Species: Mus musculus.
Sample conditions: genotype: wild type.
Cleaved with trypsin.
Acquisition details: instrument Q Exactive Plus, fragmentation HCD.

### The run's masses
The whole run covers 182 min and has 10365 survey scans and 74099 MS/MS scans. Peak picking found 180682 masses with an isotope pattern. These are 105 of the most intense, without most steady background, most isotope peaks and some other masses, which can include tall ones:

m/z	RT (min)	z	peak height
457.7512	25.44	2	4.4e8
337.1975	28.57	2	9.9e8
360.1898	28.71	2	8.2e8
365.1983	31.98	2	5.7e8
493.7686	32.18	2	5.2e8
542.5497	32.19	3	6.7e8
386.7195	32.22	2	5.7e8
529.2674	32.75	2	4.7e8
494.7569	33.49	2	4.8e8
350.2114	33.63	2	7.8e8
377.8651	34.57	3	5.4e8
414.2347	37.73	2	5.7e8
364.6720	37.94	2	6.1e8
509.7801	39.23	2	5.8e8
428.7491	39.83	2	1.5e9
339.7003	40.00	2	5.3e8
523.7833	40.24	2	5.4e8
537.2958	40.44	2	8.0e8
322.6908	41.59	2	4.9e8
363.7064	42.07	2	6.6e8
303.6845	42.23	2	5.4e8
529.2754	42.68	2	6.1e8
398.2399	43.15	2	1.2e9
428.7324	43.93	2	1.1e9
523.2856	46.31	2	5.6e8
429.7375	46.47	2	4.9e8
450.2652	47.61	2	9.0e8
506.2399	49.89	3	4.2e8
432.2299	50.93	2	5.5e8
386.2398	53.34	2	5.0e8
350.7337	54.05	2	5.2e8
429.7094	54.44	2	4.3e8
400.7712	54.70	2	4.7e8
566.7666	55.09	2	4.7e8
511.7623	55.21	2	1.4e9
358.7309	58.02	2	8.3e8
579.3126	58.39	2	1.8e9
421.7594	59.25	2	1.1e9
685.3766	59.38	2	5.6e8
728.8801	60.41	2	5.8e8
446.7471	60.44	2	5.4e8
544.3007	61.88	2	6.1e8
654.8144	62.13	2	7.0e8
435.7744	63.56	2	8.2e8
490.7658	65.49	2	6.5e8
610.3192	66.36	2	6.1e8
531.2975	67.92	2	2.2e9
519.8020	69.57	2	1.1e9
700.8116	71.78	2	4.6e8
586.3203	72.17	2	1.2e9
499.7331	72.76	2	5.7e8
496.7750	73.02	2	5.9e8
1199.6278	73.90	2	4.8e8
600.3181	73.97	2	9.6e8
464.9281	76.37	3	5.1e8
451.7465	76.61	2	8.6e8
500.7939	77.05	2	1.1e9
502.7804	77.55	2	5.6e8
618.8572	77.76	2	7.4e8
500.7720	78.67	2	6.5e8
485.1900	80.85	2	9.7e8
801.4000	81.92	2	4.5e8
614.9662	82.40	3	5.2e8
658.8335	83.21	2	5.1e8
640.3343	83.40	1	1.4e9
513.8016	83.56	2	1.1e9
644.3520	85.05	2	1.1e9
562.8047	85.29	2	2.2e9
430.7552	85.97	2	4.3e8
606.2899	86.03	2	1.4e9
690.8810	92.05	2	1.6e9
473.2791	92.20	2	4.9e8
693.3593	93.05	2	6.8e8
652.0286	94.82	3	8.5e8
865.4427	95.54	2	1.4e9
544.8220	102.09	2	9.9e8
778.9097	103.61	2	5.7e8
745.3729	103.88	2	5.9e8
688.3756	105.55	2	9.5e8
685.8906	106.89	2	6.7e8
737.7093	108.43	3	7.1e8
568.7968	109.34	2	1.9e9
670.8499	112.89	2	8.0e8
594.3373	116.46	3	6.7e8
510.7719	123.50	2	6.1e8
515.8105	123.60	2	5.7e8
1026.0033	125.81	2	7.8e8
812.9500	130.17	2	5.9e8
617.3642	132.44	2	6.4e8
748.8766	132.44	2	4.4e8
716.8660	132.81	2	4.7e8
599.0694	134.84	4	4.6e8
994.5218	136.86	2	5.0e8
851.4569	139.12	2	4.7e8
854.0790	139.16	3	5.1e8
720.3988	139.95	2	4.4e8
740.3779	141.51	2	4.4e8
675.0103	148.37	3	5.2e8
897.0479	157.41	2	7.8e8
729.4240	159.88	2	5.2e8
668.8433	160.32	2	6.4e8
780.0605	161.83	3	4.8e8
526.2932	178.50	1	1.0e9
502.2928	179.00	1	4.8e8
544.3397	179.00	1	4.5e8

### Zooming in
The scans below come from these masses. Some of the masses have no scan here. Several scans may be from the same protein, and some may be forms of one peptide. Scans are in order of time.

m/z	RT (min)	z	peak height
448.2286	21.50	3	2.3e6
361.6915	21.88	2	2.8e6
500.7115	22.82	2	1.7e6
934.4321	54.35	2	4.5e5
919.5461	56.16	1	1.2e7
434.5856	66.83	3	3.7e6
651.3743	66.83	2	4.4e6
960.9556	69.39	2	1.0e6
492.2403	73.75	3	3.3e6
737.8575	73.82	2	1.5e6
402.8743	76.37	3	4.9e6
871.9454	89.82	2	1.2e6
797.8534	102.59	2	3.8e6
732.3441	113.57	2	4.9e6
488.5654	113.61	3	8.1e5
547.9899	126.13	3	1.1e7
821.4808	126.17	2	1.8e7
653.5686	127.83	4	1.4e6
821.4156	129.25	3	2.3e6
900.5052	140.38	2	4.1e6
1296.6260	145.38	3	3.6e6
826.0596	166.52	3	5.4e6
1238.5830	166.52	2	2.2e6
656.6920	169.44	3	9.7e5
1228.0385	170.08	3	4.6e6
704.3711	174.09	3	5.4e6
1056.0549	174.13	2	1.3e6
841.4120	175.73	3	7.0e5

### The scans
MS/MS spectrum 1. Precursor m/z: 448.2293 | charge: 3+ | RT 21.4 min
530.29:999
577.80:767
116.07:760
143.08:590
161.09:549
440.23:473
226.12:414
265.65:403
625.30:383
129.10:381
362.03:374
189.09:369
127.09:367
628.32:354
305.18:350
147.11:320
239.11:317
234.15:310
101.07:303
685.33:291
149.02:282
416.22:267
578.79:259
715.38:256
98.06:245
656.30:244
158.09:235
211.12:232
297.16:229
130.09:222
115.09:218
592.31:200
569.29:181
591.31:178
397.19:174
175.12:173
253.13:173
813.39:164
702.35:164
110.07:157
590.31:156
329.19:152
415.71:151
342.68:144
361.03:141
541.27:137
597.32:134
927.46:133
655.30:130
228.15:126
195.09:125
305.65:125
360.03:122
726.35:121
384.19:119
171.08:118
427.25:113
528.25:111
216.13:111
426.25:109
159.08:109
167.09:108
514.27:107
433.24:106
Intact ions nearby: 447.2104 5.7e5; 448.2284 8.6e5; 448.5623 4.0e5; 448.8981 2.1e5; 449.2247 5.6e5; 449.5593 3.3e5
Interpreted peaks: no assignments
ID: unknown

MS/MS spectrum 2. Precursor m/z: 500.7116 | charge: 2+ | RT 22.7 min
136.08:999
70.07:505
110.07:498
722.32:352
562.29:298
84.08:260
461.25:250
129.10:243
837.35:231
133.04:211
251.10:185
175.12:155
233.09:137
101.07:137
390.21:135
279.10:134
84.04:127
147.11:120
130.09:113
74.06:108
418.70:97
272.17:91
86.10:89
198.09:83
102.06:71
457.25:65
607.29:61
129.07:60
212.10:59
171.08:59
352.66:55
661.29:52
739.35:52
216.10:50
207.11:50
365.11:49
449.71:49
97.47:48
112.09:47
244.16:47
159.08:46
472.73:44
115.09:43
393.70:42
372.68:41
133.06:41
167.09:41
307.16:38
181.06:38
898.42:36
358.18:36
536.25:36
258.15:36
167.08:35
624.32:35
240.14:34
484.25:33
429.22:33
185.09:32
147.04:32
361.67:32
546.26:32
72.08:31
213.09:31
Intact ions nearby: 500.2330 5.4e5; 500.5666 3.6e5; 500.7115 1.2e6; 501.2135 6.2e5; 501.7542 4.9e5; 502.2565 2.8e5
Interpreted peaks: y1 175.12, y3 390.21, y4 461.25, y5 562.29, y6 722.32, y6++ 361.67, y7 837.35, b2 279.10, y6-H2O++ 352.66, a2 251.10, imm. T 74.06, imm. R-NH3 112.09, imm. C(cam) 133.04, imm. Y 136.08
ID: YN[+0.9840]C[+57.0215]TATNR (secure)

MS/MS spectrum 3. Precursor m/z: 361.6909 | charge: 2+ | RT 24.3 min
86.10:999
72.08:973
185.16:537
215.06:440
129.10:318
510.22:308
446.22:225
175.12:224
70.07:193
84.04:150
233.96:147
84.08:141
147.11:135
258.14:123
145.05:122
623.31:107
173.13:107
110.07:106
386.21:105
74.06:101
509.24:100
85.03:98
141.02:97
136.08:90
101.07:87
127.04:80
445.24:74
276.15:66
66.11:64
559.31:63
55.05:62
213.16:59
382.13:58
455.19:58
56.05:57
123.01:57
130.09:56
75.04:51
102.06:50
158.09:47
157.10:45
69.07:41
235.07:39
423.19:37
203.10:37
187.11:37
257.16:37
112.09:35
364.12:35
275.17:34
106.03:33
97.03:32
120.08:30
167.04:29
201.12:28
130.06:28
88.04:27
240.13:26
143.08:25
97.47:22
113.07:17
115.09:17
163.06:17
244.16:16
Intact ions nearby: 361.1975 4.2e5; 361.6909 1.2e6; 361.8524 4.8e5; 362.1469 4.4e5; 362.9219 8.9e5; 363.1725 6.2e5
Interpreted peaks: no assignments
ID: not identified

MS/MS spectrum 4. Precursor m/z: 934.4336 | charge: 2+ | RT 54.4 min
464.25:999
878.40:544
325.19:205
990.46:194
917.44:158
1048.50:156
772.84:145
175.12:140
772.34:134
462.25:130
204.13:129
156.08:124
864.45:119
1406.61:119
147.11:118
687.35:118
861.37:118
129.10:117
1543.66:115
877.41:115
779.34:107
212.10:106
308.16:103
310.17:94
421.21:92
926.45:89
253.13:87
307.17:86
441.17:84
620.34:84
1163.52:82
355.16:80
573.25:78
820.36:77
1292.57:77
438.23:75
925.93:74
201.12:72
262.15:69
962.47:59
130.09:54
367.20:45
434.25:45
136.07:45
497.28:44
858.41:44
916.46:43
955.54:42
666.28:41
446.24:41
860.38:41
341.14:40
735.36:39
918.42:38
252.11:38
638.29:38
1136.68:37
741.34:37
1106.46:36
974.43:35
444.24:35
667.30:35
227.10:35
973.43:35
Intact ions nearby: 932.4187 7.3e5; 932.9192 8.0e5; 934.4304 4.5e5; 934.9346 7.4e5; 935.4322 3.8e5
Interpreted peaks: y1 147.11, y2 310.17, y3 438.23, y5 667.30, y7 878.40, y9 1048.50, y10 1163.52, y11 1292.57, y12 1406.61, y13 1543.66, y13++ 772.34, y15++ 877.41, b2 212.10, b3 325.19, b4 462.25, b7 820.36, b9 990.46, b15++ 861.37, y1-H2O 129.10, y1-NH3 130.09, y3-NH3 421.21, y7-H2O 860.38, y11-NH3++ 638.29, b3-H2O 307.17, b3-NH3 308.16, b4-H2O 444.24, b9-NH3 973.43, a4 434.25, a9 962.47, p-NH3++ 925.93, int. HN 252.11, int. PNND 441.17, imm. Y 136.07, b9-NH3 isotope 974.43
ID: NPLHNEDGLPNNDQYK (secure)

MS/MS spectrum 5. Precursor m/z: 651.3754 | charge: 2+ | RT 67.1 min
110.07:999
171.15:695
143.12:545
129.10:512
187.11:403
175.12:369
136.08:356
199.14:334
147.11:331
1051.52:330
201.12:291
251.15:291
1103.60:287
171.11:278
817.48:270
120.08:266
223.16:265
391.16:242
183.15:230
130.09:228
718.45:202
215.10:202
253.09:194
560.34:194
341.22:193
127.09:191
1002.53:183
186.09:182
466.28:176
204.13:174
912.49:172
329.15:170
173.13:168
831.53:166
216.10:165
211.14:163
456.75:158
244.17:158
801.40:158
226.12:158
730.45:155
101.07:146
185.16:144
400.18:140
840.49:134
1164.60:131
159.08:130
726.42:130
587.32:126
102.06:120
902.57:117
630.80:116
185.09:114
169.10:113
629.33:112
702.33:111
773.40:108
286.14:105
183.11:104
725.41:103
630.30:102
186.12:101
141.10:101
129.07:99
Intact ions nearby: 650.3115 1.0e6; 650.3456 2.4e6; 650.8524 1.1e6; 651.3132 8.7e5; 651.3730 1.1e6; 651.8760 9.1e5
Interpreted peaks: y1 147.11, y6 560.34, y8 730.45, y9 817.48, y13 1103.60, b2 199.14, b8 629.33, y1-H2O 129.10, y1-NH3 130.09, y2-NH3 201.12, a2 171.15, int. GGA 186.09, int. TGG 216.10, int. GLGL 341.22
ID: VVTGGASGLGLATAK (probable)

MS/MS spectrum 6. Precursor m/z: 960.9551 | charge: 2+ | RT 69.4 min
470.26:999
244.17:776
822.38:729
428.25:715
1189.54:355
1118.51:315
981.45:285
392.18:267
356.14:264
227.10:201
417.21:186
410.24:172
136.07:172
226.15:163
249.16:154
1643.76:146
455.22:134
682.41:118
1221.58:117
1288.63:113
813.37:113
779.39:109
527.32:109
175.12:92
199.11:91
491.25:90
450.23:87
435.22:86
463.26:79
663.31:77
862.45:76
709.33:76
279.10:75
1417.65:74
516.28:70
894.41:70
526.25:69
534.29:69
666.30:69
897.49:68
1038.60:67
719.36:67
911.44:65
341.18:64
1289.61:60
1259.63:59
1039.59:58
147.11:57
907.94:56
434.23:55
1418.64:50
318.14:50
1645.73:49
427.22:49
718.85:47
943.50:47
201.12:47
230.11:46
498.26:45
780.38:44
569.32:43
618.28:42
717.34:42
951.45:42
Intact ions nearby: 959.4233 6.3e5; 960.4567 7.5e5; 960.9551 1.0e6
Interpreted peaks: y1 175.12, y4 450.23, y6 666.30, y7 779.39, y8 894.41, y9 981.45, y10 1118.51, y11 1189.54, y13 1417.65, y13++ 709.33, y15 1643.76, y15++ 822.38, y15-H2O++ 813.37, a2 249.16, p-H2O++ 951.45, int. PEE 356.14, int. PEEV 455.22, int. PEEVA 526.25, int. PEEVAH 663.31, imm. Y 136.07
ID: YLPEEVAHSDISETSSR at M+1 (secure)

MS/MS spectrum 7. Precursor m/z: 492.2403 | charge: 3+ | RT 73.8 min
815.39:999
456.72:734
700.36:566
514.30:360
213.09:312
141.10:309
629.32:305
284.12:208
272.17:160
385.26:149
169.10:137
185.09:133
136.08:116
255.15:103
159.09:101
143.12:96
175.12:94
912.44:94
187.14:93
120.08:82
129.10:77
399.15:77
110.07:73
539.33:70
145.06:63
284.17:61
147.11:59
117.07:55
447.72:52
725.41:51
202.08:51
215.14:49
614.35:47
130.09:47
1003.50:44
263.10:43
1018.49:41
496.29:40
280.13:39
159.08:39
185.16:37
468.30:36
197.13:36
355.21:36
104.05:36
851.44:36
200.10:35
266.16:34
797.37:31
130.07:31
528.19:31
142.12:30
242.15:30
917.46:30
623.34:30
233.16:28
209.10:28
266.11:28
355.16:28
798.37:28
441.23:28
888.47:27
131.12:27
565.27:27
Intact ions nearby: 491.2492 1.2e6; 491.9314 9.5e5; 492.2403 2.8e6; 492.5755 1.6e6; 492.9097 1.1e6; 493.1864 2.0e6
Interpreted peaks: y1 147.11, y2 284.17, y3 355.21, y4 468.30, y5 539.33, y6 725.41, y7 888.47, y8 1003.50, b2 145.06, b3 202.08, y1-H2O 129.10, y1-NH3 130.09, y2-H2O 266.16, a2 117.07, imm. H 110.07, imm. Y 136.08, imm. W 159.09
ID: SGGAAQDYWALAHK (probable)

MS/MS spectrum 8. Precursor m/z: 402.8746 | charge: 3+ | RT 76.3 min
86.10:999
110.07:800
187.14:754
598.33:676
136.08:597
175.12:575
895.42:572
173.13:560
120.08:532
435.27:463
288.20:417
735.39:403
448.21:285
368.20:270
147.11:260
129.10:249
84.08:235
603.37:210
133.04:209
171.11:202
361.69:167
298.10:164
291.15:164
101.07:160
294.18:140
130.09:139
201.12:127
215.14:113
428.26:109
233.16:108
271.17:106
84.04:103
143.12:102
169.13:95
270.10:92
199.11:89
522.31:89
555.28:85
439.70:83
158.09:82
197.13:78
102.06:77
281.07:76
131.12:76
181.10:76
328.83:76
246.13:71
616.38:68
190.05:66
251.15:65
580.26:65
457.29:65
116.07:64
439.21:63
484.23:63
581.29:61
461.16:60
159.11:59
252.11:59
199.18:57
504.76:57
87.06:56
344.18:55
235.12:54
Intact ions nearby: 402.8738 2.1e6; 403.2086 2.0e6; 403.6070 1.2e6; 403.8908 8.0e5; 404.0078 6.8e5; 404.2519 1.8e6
Interpreted peaks: y1 175.12, y2 288.20, y3 435.27, y4 598.33, y5 735.39, y5++ 368.20, y6 895.42, y6++ 448.21, y7++ 504.76, y8++ 555.28, b2 199.11, y1-NH3 158.09, y2-NH3 271.17, y6-NH3++ 439.70, b2-H2O 181.10, b3-H2O 294.18, a2 171.11, int. TI-CO 187.14, int. TI-H2O 197.13, int. TI 215.14, int. C[+57.0215]H-CO 270.10, int. C[+57.0215]H 298.10, int. C[+57.0215]HY 461.16, imm. L/I 86.10, imm. H 110.07, imm. F 120.08, imm. C(cam) 133.04, imm. Y 136.08
ID: PTIC[+57.0215]HYFIR (secure)

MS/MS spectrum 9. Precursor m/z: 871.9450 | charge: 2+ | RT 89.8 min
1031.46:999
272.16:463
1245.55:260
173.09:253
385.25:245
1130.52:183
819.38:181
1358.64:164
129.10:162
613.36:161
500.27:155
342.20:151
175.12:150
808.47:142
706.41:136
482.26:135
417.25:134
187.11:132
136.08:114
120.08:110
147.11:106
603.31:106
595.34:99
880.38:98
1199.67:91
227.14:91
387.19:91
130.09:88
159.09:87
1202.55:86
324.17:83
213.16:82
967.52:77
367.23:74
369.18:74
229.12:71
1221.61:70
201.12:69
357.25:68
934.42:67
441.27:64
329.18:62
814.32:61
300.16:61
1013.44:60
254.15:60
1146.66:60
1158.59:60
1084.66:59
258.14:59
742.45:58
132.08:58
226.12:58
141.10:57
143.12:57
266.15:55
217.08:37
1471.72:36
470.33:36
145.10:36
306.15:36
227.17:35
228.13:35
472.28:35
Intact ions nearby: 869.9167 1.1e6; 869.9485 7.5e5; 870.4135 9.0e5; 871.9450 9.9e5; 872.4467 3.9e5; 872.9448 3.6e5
Interpreted peaks: y1 147.11, y4 417.25, y6 603.31, y8 819.38, y9 934.42, y10 1031.46, y11 1130.52, y12 1245.55, y13 1358.64, y14 1471.72, b2 173.09, b3 272.16, b4 385.25, b6 613.36, y1-H2O 129.10, y1-NH3 130.09, y2-NH3 201.12, y3-NH3 329.18, y10-H2O 1013.44, b3-H2O 254.15, b4-H2O 367.23, b6-H2O 595.34, a2 145.10, a4 357.25, int. VL 213.16, int. SE 217.08, int. LL 227.17, int. LD 229.12, int. LLD 342.20, int. VLLD 441.27
ID: TAVLLDVPDSEGEAQAK (secure)

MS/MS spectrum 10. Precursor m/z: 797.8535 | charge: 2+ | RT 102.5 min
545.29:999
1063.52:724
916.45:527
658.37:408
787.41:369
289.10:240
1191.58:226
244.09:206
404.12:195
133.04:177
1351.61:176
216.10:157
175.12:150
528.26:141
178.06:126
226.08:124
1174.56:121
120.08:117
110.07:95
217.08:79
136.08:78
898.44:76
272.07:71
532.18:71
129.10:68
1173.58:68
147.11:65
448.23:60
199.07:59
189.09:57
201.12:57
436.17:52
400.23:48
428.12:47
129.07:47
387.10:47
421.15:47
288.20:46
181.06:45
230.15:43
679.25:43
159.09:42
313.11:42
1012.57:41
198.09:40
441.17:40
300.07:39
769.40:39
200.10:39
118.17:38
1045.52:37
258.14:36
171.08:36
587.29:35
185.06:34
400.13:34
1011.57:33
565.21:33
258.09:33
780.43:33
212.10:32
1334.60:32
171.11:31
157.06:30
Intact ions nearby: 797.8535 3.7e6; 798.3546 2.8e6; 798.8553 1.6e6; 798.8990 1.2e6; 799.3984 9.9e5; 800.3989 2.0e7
Interpreted peaks: y1 175.12, y2 288.20, y3 448.23, y4 545.29, y5 658.37, y6 787.41, y7 916.45, y8 1063.52, y9 1191.58, y10 1351.61, b2 244.09, b3 404.12, b4 532.18, b5 679.25, y4-NH3 528.26, y6-H2O 769.40, y7-H2O 898.44, y8-H2O 1045.52, y9-H2O 1173.58, y9-NH3 1174.56, y9-H2O++ 587.29, b2-H2O 226.08, b3-NH3 387.10, a2 216.10, int. PC[+57.0215] 258.09, int. C[+57.0215]Q 289.10, int. C[+57.0215]QF 436.17, int. EC[+57.0215]QF 565.21, imm. F 120.08, imm. C(cam) 133.04
ID: NEC[+57.0215]QFEELPC[+57.0215]LR (secure)

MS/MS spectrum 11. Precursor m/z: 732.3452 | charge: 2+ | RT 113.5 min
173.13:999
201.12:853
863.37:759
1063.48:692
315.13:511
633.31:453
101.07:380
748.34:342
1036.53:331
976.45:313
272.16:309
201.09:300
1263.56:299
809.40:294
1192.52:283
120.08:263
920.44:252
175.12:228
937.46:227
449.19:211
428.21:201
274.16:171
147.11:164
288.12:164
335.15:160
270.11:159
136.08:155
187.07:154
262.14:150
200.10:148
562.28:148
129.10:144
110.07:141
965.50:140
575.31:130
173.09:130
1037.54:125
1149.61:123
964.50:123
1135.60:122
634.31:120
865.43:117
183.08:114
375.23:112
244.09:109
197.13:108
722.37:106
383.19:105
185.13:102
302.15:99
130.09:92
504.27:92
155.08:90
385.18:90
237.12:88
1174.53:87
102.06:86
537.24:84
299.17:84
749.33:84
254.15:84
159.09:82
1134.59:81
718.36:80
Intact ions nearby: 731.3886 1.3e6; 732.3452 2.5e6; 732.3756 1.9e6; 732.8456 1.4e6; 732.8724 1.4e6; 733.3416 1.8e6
Interpreted peaks: y1 175.12, y2 335.15, y3 449.19, y4 562.28, y5 633.31, y6 748.34, y7 863.37, y8 976.45, y9 1063.48, y10 1192.52, y11 1263.56, b2 201.12, b3 272.16, b3-H2O 254.15, b4-H2O 383.19, a2 173.13, int. AE-CO 173.09, int. AE-H2O 183.08, int. LA 185.13, int. AE 201.09, int. AES-H2O 270.11, int. AES 288.12, int. ALN 299.17, imm. E 102.06
ID: SLAESIDDALNC[+57.0215]R (secure)
Probably mixed in: ADQLVQSFAELDK (2+), giving y1 147.11, b2 187.07, y2 262.14, b3 315.13, b4 428.21, y4 504.27, y6 722.37, y7 809.40, y8 937.46, y9 1036.53, y10 1149.61

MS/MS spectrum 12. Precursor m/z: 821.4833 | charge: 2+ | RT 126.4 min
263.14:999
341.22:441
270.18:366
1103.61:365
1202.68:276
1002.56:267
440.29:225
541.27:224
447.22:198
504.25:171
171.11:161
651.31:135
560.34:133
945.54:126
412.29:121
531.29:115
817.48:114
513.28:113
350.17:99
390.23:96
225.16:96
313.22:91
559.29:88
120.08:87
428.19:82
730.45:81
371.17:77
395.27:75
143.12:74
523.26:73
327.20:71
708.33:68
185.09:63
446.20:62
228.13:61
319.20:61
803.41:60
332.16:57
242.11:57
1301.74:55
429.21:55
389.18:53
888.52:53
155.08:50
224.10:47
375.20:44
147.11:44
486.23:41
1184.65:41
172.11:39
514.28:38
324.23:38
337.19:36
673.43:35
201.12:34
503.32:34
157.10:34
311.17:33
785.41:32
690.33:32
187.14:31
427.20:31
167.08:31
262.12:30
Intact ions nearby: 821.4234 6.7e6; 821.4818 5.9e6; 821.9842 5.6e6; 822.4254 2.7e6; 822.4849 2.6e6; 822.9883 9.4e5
Relative to scan 5, the neutral mass is about 340.22 Da heavier. Recurring here: that scan's y1, y6, y8, y9 and y13.
Interpreted peaks: y1 147.11, y3 319.20, y4 390.23, y5 503.32, y6 560.34, y7 673.43, y8 730.45, y9 817.48, y10 888.52, y11 945.54, y12 1002.56, y13 1103.61, y14 1202.68, y15 1301.74, b2 171.11, b3 270.18, b4 341.22, b5 440.29, y2-NH3 201.12, y14-H2O 1184.65, a2 143.12, a4 313.22, a5 412.29, int. GLG 228.13
ID: GLVAVVTGGASGLGLATAK (secure)

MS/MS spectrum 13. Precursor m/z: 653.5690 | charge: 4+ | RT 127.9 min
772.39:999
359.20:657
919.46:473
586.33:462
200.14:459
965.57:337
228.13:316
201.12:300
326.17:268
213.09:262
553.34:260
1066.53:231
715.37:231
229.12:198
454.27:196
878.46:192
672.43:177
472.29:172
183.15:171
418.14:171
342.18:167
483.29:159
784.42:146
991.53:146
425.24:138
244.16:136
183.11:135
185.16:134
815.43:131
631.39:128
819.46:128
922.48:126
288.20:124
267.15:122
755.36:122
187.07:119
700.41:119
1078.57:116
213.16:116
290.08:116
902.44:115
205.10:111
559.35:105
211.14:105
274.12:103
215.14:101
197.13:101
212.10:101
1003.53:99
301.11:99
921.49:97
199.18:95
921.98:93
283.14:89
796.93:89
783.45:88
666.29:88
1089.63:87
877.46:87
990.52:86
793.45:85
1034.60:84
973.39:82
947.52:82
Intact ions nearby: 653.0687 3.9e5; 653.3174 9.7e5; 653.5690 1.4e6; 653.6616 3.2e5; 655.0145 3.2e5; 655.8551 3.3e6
Interpreted peaks: y3 359.20, y4 472.29, y5 586.33, y6 715.37, y7 772.39, y8 919.46, y9 1066.53, b2 290.08, b3 418.14, b11++ 666.29, y3-NH3 342.18, y4-NH3++ 228.13, y7-NH3 755.36, y8-NH3 902.44, b8-H2O 973.39, int. GEN 301.11, int. PDI 326.17, int. KPDI 454.27
ID: C[+57.0215]EQC[+57.0215]QSVVKPDIVFFGENLPSR at M+2 (probable)

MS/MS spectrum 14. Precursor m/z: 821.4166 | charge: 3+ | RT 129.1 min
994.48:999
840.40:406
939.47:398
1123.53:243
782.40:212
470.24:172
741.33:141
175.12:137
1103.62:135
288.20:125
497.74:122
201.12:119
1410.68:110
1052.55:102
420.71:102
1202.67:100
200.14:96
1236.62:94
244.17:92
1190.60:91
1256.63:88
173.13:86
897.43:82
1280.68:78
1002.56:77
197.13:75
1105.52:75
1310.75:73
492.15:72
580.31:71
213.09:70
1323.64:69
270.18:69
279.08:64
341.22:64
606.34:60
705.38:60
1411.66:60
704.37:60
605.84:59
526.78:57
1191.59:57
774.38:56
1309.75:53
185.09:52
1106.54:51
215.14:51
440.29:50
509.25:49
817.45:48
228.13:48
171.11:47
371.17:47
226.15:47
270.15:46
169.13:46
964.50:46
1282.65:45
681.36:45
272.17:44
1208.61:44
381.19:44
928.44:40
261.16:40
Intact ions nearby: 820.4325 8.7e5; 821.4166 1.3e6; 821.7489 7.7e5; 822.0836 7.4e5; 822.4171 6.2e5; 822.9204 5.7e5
Interpreted peaks: y1 175.12, y2 288.20, y4 580.31, y5 681.36, y6 782.40, y7 897.43, y8 994.48, y8++ 497.74, y9 1123.53, y10 1236.62, y11 1323.64, y12 1410.68, b4 381.19, b5 509.25, b7++ 371.17, b8 840.40, b8++ 420.71, b9 939.47, b9++ 470.24, b10 1052.55, b10++ 526.78, y9-H2O 1105.52, b12-H2O 1208.61, int. LS-CO 173.13, int. PN[+0.9840]-CO 185.09, int. VQ-CO 200.14, int. LS 201.12, int. PN[+0.9840] 213.09, int. VQ 228.13
ID: SHGVQTMVVLSSLEPN[+0.9840]TTYEIR (secure)

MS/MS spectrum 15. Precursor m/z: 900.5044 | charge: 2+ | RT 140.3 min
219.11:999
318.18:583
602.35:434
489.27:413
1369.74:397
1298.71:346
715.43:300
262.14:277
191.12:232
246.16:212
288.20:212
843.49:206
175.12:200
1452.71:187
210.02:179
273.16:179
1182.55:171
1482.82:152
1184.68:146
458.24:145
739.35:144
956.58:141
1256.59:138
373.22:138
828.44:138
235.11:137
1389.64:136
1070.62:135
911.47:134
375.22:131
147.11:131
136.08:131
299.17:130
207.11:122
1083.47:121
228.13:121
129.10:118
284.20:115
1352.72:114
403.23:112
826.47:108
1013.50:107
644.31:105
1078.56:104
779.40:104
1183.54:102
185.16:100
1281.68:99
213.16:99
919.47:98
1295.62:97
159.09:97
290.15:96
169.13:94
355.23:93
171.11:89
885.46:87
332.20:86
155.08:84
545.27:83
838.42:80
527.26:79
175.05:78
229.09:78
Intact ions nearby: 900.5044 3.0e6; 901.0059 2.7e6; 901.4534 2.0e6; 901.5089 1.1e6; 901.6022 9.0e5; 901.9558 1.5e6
Interpreted peaks: y1 147.11, y2 262.14, y3 375.22, y4 489.27, y5 602.35, y6 715.43, y7 843.49, y8 956.58, y9 1070.62, y11 1298.71, y12 1369.74, y13 1482.82, b2 219.11, b3 318.18, y1-H2O 129.10, y7-NH3 826.47, y11-NH3 1281.68, y12-NH3 1352.72, a2 191.12, int. AV 171.11, int. VL-CO 185.16, int. VL 213.16, int. NL 228.13, int. NN 229.09, int. AVL 284.20, int. LAN 299.17, int. LQI 355.23
ID: FAVLANNNLQILNIN[+0.9840]K (secure)

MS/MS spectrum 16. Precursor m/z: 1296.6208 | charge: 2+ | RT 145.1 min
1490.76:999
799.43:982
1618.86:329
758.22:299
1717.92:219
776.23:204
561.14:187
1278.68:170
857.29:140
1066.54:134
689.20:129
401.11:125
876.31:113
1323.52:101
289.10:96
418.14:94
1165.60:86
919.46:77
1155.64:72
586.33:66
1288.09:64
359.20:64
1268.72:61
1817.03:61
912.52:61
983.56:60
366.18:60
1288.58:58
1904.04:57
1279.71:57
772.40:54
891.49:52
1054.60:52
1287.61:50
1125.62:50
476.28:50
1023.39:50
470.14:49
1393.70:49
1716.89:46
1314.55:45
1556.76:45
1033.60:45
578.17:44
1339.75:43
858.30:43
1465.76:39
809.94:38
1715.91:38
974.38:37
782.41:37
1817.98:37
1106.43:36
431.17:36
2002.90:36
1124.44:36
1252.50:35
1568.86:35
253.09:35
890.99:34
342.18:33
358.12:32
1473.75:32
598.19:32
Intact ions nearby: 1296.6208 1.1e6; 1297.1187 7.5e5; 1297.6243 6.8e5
Interpreted peaks: y3 359.20, y5 586.33, y7 772.40, y8 919.46, y9 1066.54, y10 1165.60, y11 1278.68, y12 1393.70, y13 1490.76, y14 1618.86, y14++ 809.94, y15 1717.92, y16 1817.03, y17 1904.04, b3 401.11, b4 561.14, b5 689.20, b6 776.23, b8 974.38, b11 1314.55, y3-NH3 342.18, y13-NH3 1473.75, b6-H2O 758.22, b7-H2O 857.29, p-H2O++ 1287.61, p-NH3++ 1288.09, int. QC[+57.0215] 289.10, int. EQC[+57.0215] 418.14
ID: C[+39.9949]EQC[+57.0215]QSVVKPDIVFFGENLPSR (favoured)

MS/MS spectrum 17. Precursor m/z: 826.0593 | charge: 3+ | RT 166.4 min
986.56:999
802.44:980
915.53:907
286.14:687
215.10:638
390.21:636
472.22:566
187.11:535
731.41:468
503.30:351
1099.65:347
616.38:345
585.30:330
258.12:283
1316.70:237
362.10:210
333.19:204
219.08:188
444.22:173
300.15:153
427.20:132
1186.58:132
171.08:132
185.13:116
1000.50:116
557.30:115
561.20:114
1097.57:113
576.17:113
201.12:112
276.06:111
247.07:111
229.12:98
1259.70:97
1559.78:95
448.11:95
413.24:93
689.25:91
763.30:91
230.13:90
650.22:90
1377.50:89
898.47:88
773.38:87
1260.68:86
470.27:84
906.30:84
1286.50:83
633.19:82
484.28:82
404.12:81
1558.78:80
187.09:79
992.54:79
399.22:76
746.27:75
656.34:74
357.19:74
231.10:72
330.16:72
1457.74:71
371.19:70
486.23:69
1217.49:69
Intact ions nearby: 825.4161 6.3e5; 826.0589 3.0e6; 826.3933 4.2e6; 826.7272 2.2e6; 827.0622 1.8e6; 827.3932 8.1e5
Interpreted peaks: y2 333.19, y3 390.21, y4 503.30, y5 616.38, y6 731.41, y7 802.44, y8 915.53, y9 986.56, y10 1099.65, y12 1316.70, y14 1559.78, b2 215.10, b3 286.14, b4 472.22, b5 585.30, b11 1217.49, a2 187.11, a4 444.22, a5 557.30, int. LA 185.13, int. DL-CO 201.12, int. DL 229.12, int. AW-CO 230.13, int. AW 258.12, int. DC[+57.0215] 276.06, int. LAD 300.15, int. VAW 357.19, int. ALAD 371.19, int. DLLG 399.22, int. C[+57.0215]DQ 404.12, int. LADL 413.24, int. GDC[+57.0215]D 448.11
ID: DVAWLGDC[+57.0215]DQGC[+57.0215]LALADLLGWK (secure)

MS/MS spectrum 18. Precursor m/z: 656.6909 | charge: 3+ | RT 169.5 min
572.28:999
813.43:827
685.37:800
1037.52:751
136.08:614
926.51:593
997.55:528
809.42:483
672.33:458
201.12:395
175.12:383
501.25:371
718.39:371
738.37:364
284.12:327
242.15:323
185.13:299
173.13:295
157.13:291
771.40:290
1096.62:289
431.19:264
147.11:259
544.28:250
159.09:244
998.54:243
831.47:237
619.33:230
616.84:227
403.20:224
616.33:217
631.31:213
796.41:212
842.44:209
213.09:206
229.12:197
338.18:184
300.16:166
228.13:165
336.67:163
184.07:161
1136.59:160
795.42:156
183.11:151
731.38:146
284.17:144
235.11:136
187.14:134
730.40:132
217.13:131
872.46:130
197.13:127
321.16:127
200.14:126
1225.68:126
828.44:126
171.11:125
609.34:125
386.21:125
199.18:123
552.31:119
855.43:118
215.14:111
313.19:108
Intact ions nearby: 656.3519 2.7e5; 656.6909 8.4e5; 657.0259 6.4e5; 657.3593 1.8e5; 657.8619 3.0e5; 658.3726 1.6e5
Interpreted peaks: y1 175.12, y2 338.18, y3 501.25, y4 572.28, y5 685.37, y6 813.43, y7 926.51, y8 997.55, y9 1096.62, b2 201.12, b6 631.31, b8 872.46, y2-NH3 321.16, y6-NH3 796.41, b2-H2O 183.11, b8-NH3 855.43, a2 173.13, int. AL-CO 157.13, int. VA 171.11, int. AL 185.13, int. QV-CO 200.14, int. PD 213.09, int. QV 228.13, int. AY 235.11, int. IQ 242.15, int. PDA 284.12, int. ALQ 313.19, int. PDAF 431.19, int. PDAFI 544.28, int. PDAFIQ 672.33, imm. Y 136.08
ID: LSPDAFIQVALQLAYYR (secure)

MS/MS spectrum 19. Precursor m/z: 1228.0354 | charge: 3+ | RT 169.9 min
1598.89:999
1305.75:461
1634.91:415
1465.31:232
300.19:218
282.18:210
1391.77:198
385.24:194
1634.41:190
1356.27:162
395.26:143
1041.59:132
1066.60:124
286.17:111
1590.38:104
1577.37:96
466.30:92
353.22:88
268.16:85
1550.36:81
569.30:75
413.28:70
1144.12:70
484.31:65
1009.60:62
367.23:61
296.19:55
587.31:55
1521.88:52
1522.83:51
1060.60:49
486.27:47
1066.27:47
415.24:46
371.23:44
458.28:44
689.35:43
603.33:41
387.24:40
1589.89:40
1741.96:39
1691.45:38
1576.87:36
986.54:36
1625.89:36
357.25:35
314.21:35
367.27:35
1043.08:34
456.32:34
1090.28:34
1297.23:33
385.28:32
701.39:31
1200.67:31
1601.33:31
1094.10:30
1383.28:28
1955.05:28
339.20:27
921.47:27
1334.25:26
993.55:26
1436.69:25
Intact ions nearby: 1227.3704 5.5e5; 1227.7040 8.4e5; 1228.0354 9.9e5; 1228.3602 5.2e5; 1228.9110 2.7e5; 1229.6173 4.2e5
Interpreted peaks: y5 603.33, y17++ 986.54, y18++ 1043.08, y20++ 1144.12, y21++ 1200.67, y23++ 1305.75, y24++ 1356.27, y25++ 1391.77, y26++ 1465.31, y27++ 1521.88, y28++ 1550.36, y29++ 1598.89, y30++ 1634.41, b3 300.19, b4 413.28, b5 484.31, y17-NH3 1955.05, y23-NH3++ 1297.23, y25-NH3++ 1383.28, y29-H2O++ 1589.89, y29-NH3++ 1590.38, y30-NH3++ 1625.89, b3-H2O 282.18, b4-H2O 395.26, b5-H2O 466.30, a4 385.28, a5 456.32, int. PGL 268.16, int. TIA 286.17, int. VTI-H2O 296.19, int. VTI 314.21, int. IAPG 339.20, int. VTIA 385.24, int. PGLF 415.24, int. PGLFA 486.27, int. PGLFAT 587.31, y30++ isotope 1634.91
ID: VVTIAPGLFATPLLTTLPEKVRNFLASQVPFPSR at M+2 (probable)

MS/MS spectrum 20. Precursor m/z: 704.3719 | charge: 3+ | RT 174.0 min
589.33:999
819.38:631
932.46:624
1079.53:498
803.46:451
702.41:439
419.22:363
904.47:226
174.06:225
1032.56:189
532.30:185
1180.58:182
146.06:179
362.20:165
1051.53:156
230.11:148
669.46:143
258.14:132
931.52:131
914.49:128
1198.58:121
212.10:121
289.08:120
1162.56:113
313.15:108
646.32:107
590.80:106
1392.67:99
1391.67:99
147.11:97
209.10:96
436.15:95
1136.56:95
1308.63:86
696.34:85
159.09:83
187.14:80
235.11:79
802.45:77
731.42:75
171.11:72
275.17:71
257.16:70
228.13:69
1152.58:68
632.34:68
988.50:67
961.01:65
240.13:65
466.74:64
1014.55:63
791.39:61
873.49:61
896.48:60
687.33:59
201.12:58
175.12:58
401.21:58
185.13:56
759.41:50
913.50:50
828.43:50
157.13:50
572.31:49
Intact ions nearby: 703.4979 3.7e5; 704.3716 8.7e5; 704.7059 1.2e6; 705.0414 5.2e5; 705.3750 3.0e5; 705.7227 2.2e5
Interpreted peaks: y1 147.11, y2 275.17, y3 362.20, y4 419.22, y5 532.30, y6 589.33, y7 702.41, y8 803.46, y9 931.52, y10 1032.56, b1 174.06, b2 289.08, b3 436.15, b6 819.38, b7 932.46, b7++ 466.74, b8 1079.53, b9 1180.58, b9++ 590.80, b10 1308.63, y2-H2O 257.16, y2-NH3 258.14, y4-H2O 401.21, y6-NH3 572.31, y9-H2O 913.50, y9-NH3 914.49, y10-H2O 1014.55, y17-NH3++ 961.01, b5-H2O 687.33, b9-H2O 1162.56, b11-H2O 1391.67, b11-H2O++ 696.34, a1 146.06, a6 791.39, a7 904.47, a8 1051.53, a9 1152.58, int. LG 171.11, int. TQ-H2O 212.10, int. NL 228.13, int. TQ 230.11, b11-H2O isotope 1392.67
ID: [+42.0106]-MDFLRNLFTQTLGLGSQK (secure)

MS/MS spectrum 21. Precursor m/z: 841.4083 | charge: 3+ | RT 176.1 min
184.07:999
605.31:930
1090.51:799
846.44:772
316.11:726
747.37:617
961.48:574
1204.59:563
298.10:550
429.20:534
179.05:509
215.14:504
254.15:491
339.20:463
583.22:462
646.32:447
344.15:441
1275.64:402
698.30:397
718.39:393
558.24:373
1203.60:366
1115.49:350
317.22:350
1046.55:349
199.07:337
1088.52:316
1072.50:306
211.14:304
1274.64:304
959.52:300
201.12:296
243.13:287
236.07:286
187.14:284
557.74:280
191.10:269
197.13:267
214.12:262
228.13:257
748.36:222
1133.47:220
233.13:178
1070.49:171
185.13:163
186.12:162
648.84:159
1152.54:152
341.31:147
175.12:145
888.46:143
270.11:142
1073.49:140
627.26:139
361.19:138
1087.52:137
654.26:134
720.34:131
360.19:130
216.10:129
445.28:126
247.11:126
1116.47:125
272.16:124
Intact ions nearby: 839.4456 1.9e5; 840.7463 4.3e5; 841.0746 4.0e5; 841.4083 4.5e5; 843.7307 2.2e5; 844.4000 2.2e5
Interpreted peaks: no assignments
ID: no confident match

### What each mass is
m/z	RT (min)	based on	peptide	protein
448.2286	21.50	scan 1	unlabelled	-
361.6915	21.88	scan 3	unlabelled	-
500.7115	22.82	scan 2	YN[+0.9840]C[+57.0215]TATNR	Ncam2
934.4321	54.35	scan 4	NPLHNEDGLPNNDQYK	Grin2a
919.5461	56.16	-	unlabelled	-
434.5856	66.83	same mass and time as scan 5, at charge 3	VVTGGASGLGLATAK	Hsd17b10
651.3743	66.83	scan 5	VVTGGASGLGLATAK	Hsd17b10
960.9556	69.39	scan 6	YLPEEVAHSDISETSSR at M+1	Grin2a
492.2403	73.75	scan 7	SGGAAQDYWALAHK	Iqsec1
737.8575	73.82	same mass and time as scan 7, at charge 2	SGGAAQDYWALAHK	Iqsec1
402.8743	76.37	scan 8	PTIC[+57.0215]HYFIR	Sirt2
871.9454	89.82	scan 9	TAVLLDVPDSEGEAQAK	Hsd17b10
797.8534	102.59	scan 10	NEC[+57.0215]QFEELPC[+57.0215]LR	Traf3
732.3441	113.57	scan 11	SLAESIDDALNC[+57.0215]R	Iqsec1
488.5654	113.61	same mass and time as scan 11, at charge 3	SLAESIDDALNC[+57.0215]R	Iqsec1
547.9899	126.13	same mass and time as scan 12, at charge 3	GLVAVVTGGASGLGLATAK	Hsd17b10
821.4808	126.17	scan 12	GLVAVVTGGASGLGLATAK	Hsd17b10
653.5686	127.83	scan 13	C[+57.0215]EQC[+57.0215]QSVVKPDIVFFGENLPSR at M+2	Sirt2
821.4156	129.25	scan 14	SHGVQTMVVLSSLEPN[+0.9840]TTYEIR	Ncam2
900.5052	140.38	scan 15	FAVLANNNLQILNIN[+0.9840]K	Ncam2
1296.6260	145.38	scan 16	C[+39.9949]EQC[+57.0215]QSVVKPDIVFFGENLPSR (uncertain)	Sirt2, if the peptide is right
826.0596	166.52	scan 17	DVAWLGDC[+57.0215]DQGC[+57.0215]LALADLLGWK	Sirt2
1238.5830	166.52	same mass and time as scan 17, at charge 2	DVAWLGDC[+57.0215]DQGC[+57.0215]LALADLLGWK	Sirt2
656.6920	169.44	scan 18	LSPDAFIQVALQLAYYR	Crat
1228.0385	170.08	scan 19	VVTIAPGLFATPLLTTLPEKVRNFLASQVPFPSR at M+2	Hsd17b10
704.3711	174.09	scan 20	[+42.0106]-MDFLRNLFTQTLGLGSQK	Sirt2
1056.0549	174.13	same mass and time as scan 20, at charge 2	[+42.0106]-MDFLRNLFTQTLGLGSQK	Sirt2
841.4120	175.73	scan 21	unlabelled	-

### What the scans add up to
- Scans 2, 14 and 15: 3 peptides of Neural cell adhesion molecule 2 (Ncam2, O35136). These scans cover residues 163-178, 473-480 and 547-568 of its 837 residues.
- Scans 4 and 6: 2 peptides of Glutamate receptor ionotropic, NMDA 2A (Grin2a, P35436). These scans cover residues 1051-1067 and 1170-1185 of its 1464 residues.
- Scans 5, 9, 12 and 19: 4 peptides of 3-hydroxyacyl-CoA dehydrogenase type-2 (Hsd17b10, A2AFQ2). These scans cover residues 10-28, 36-52 and 203-236 of its 271 residues.
- Scans 7 and 11: 2 peptides of IQ motif and SEC7 domain-containing protein 1 (Iqsec1, Q8R0S2). These scans cover residues 247-259 and 334-347 of its 961 residues.
- Scans 8, 13, 17 and 20: 4 peptides of NAD-dependent protein deacetylase sirtuin-2 (Sirt2, Q8VDQ8). These scans cover residues 38-55, 145-153, 221-242 and 317-338 of its 389 residues. Scan 16 may belong here too.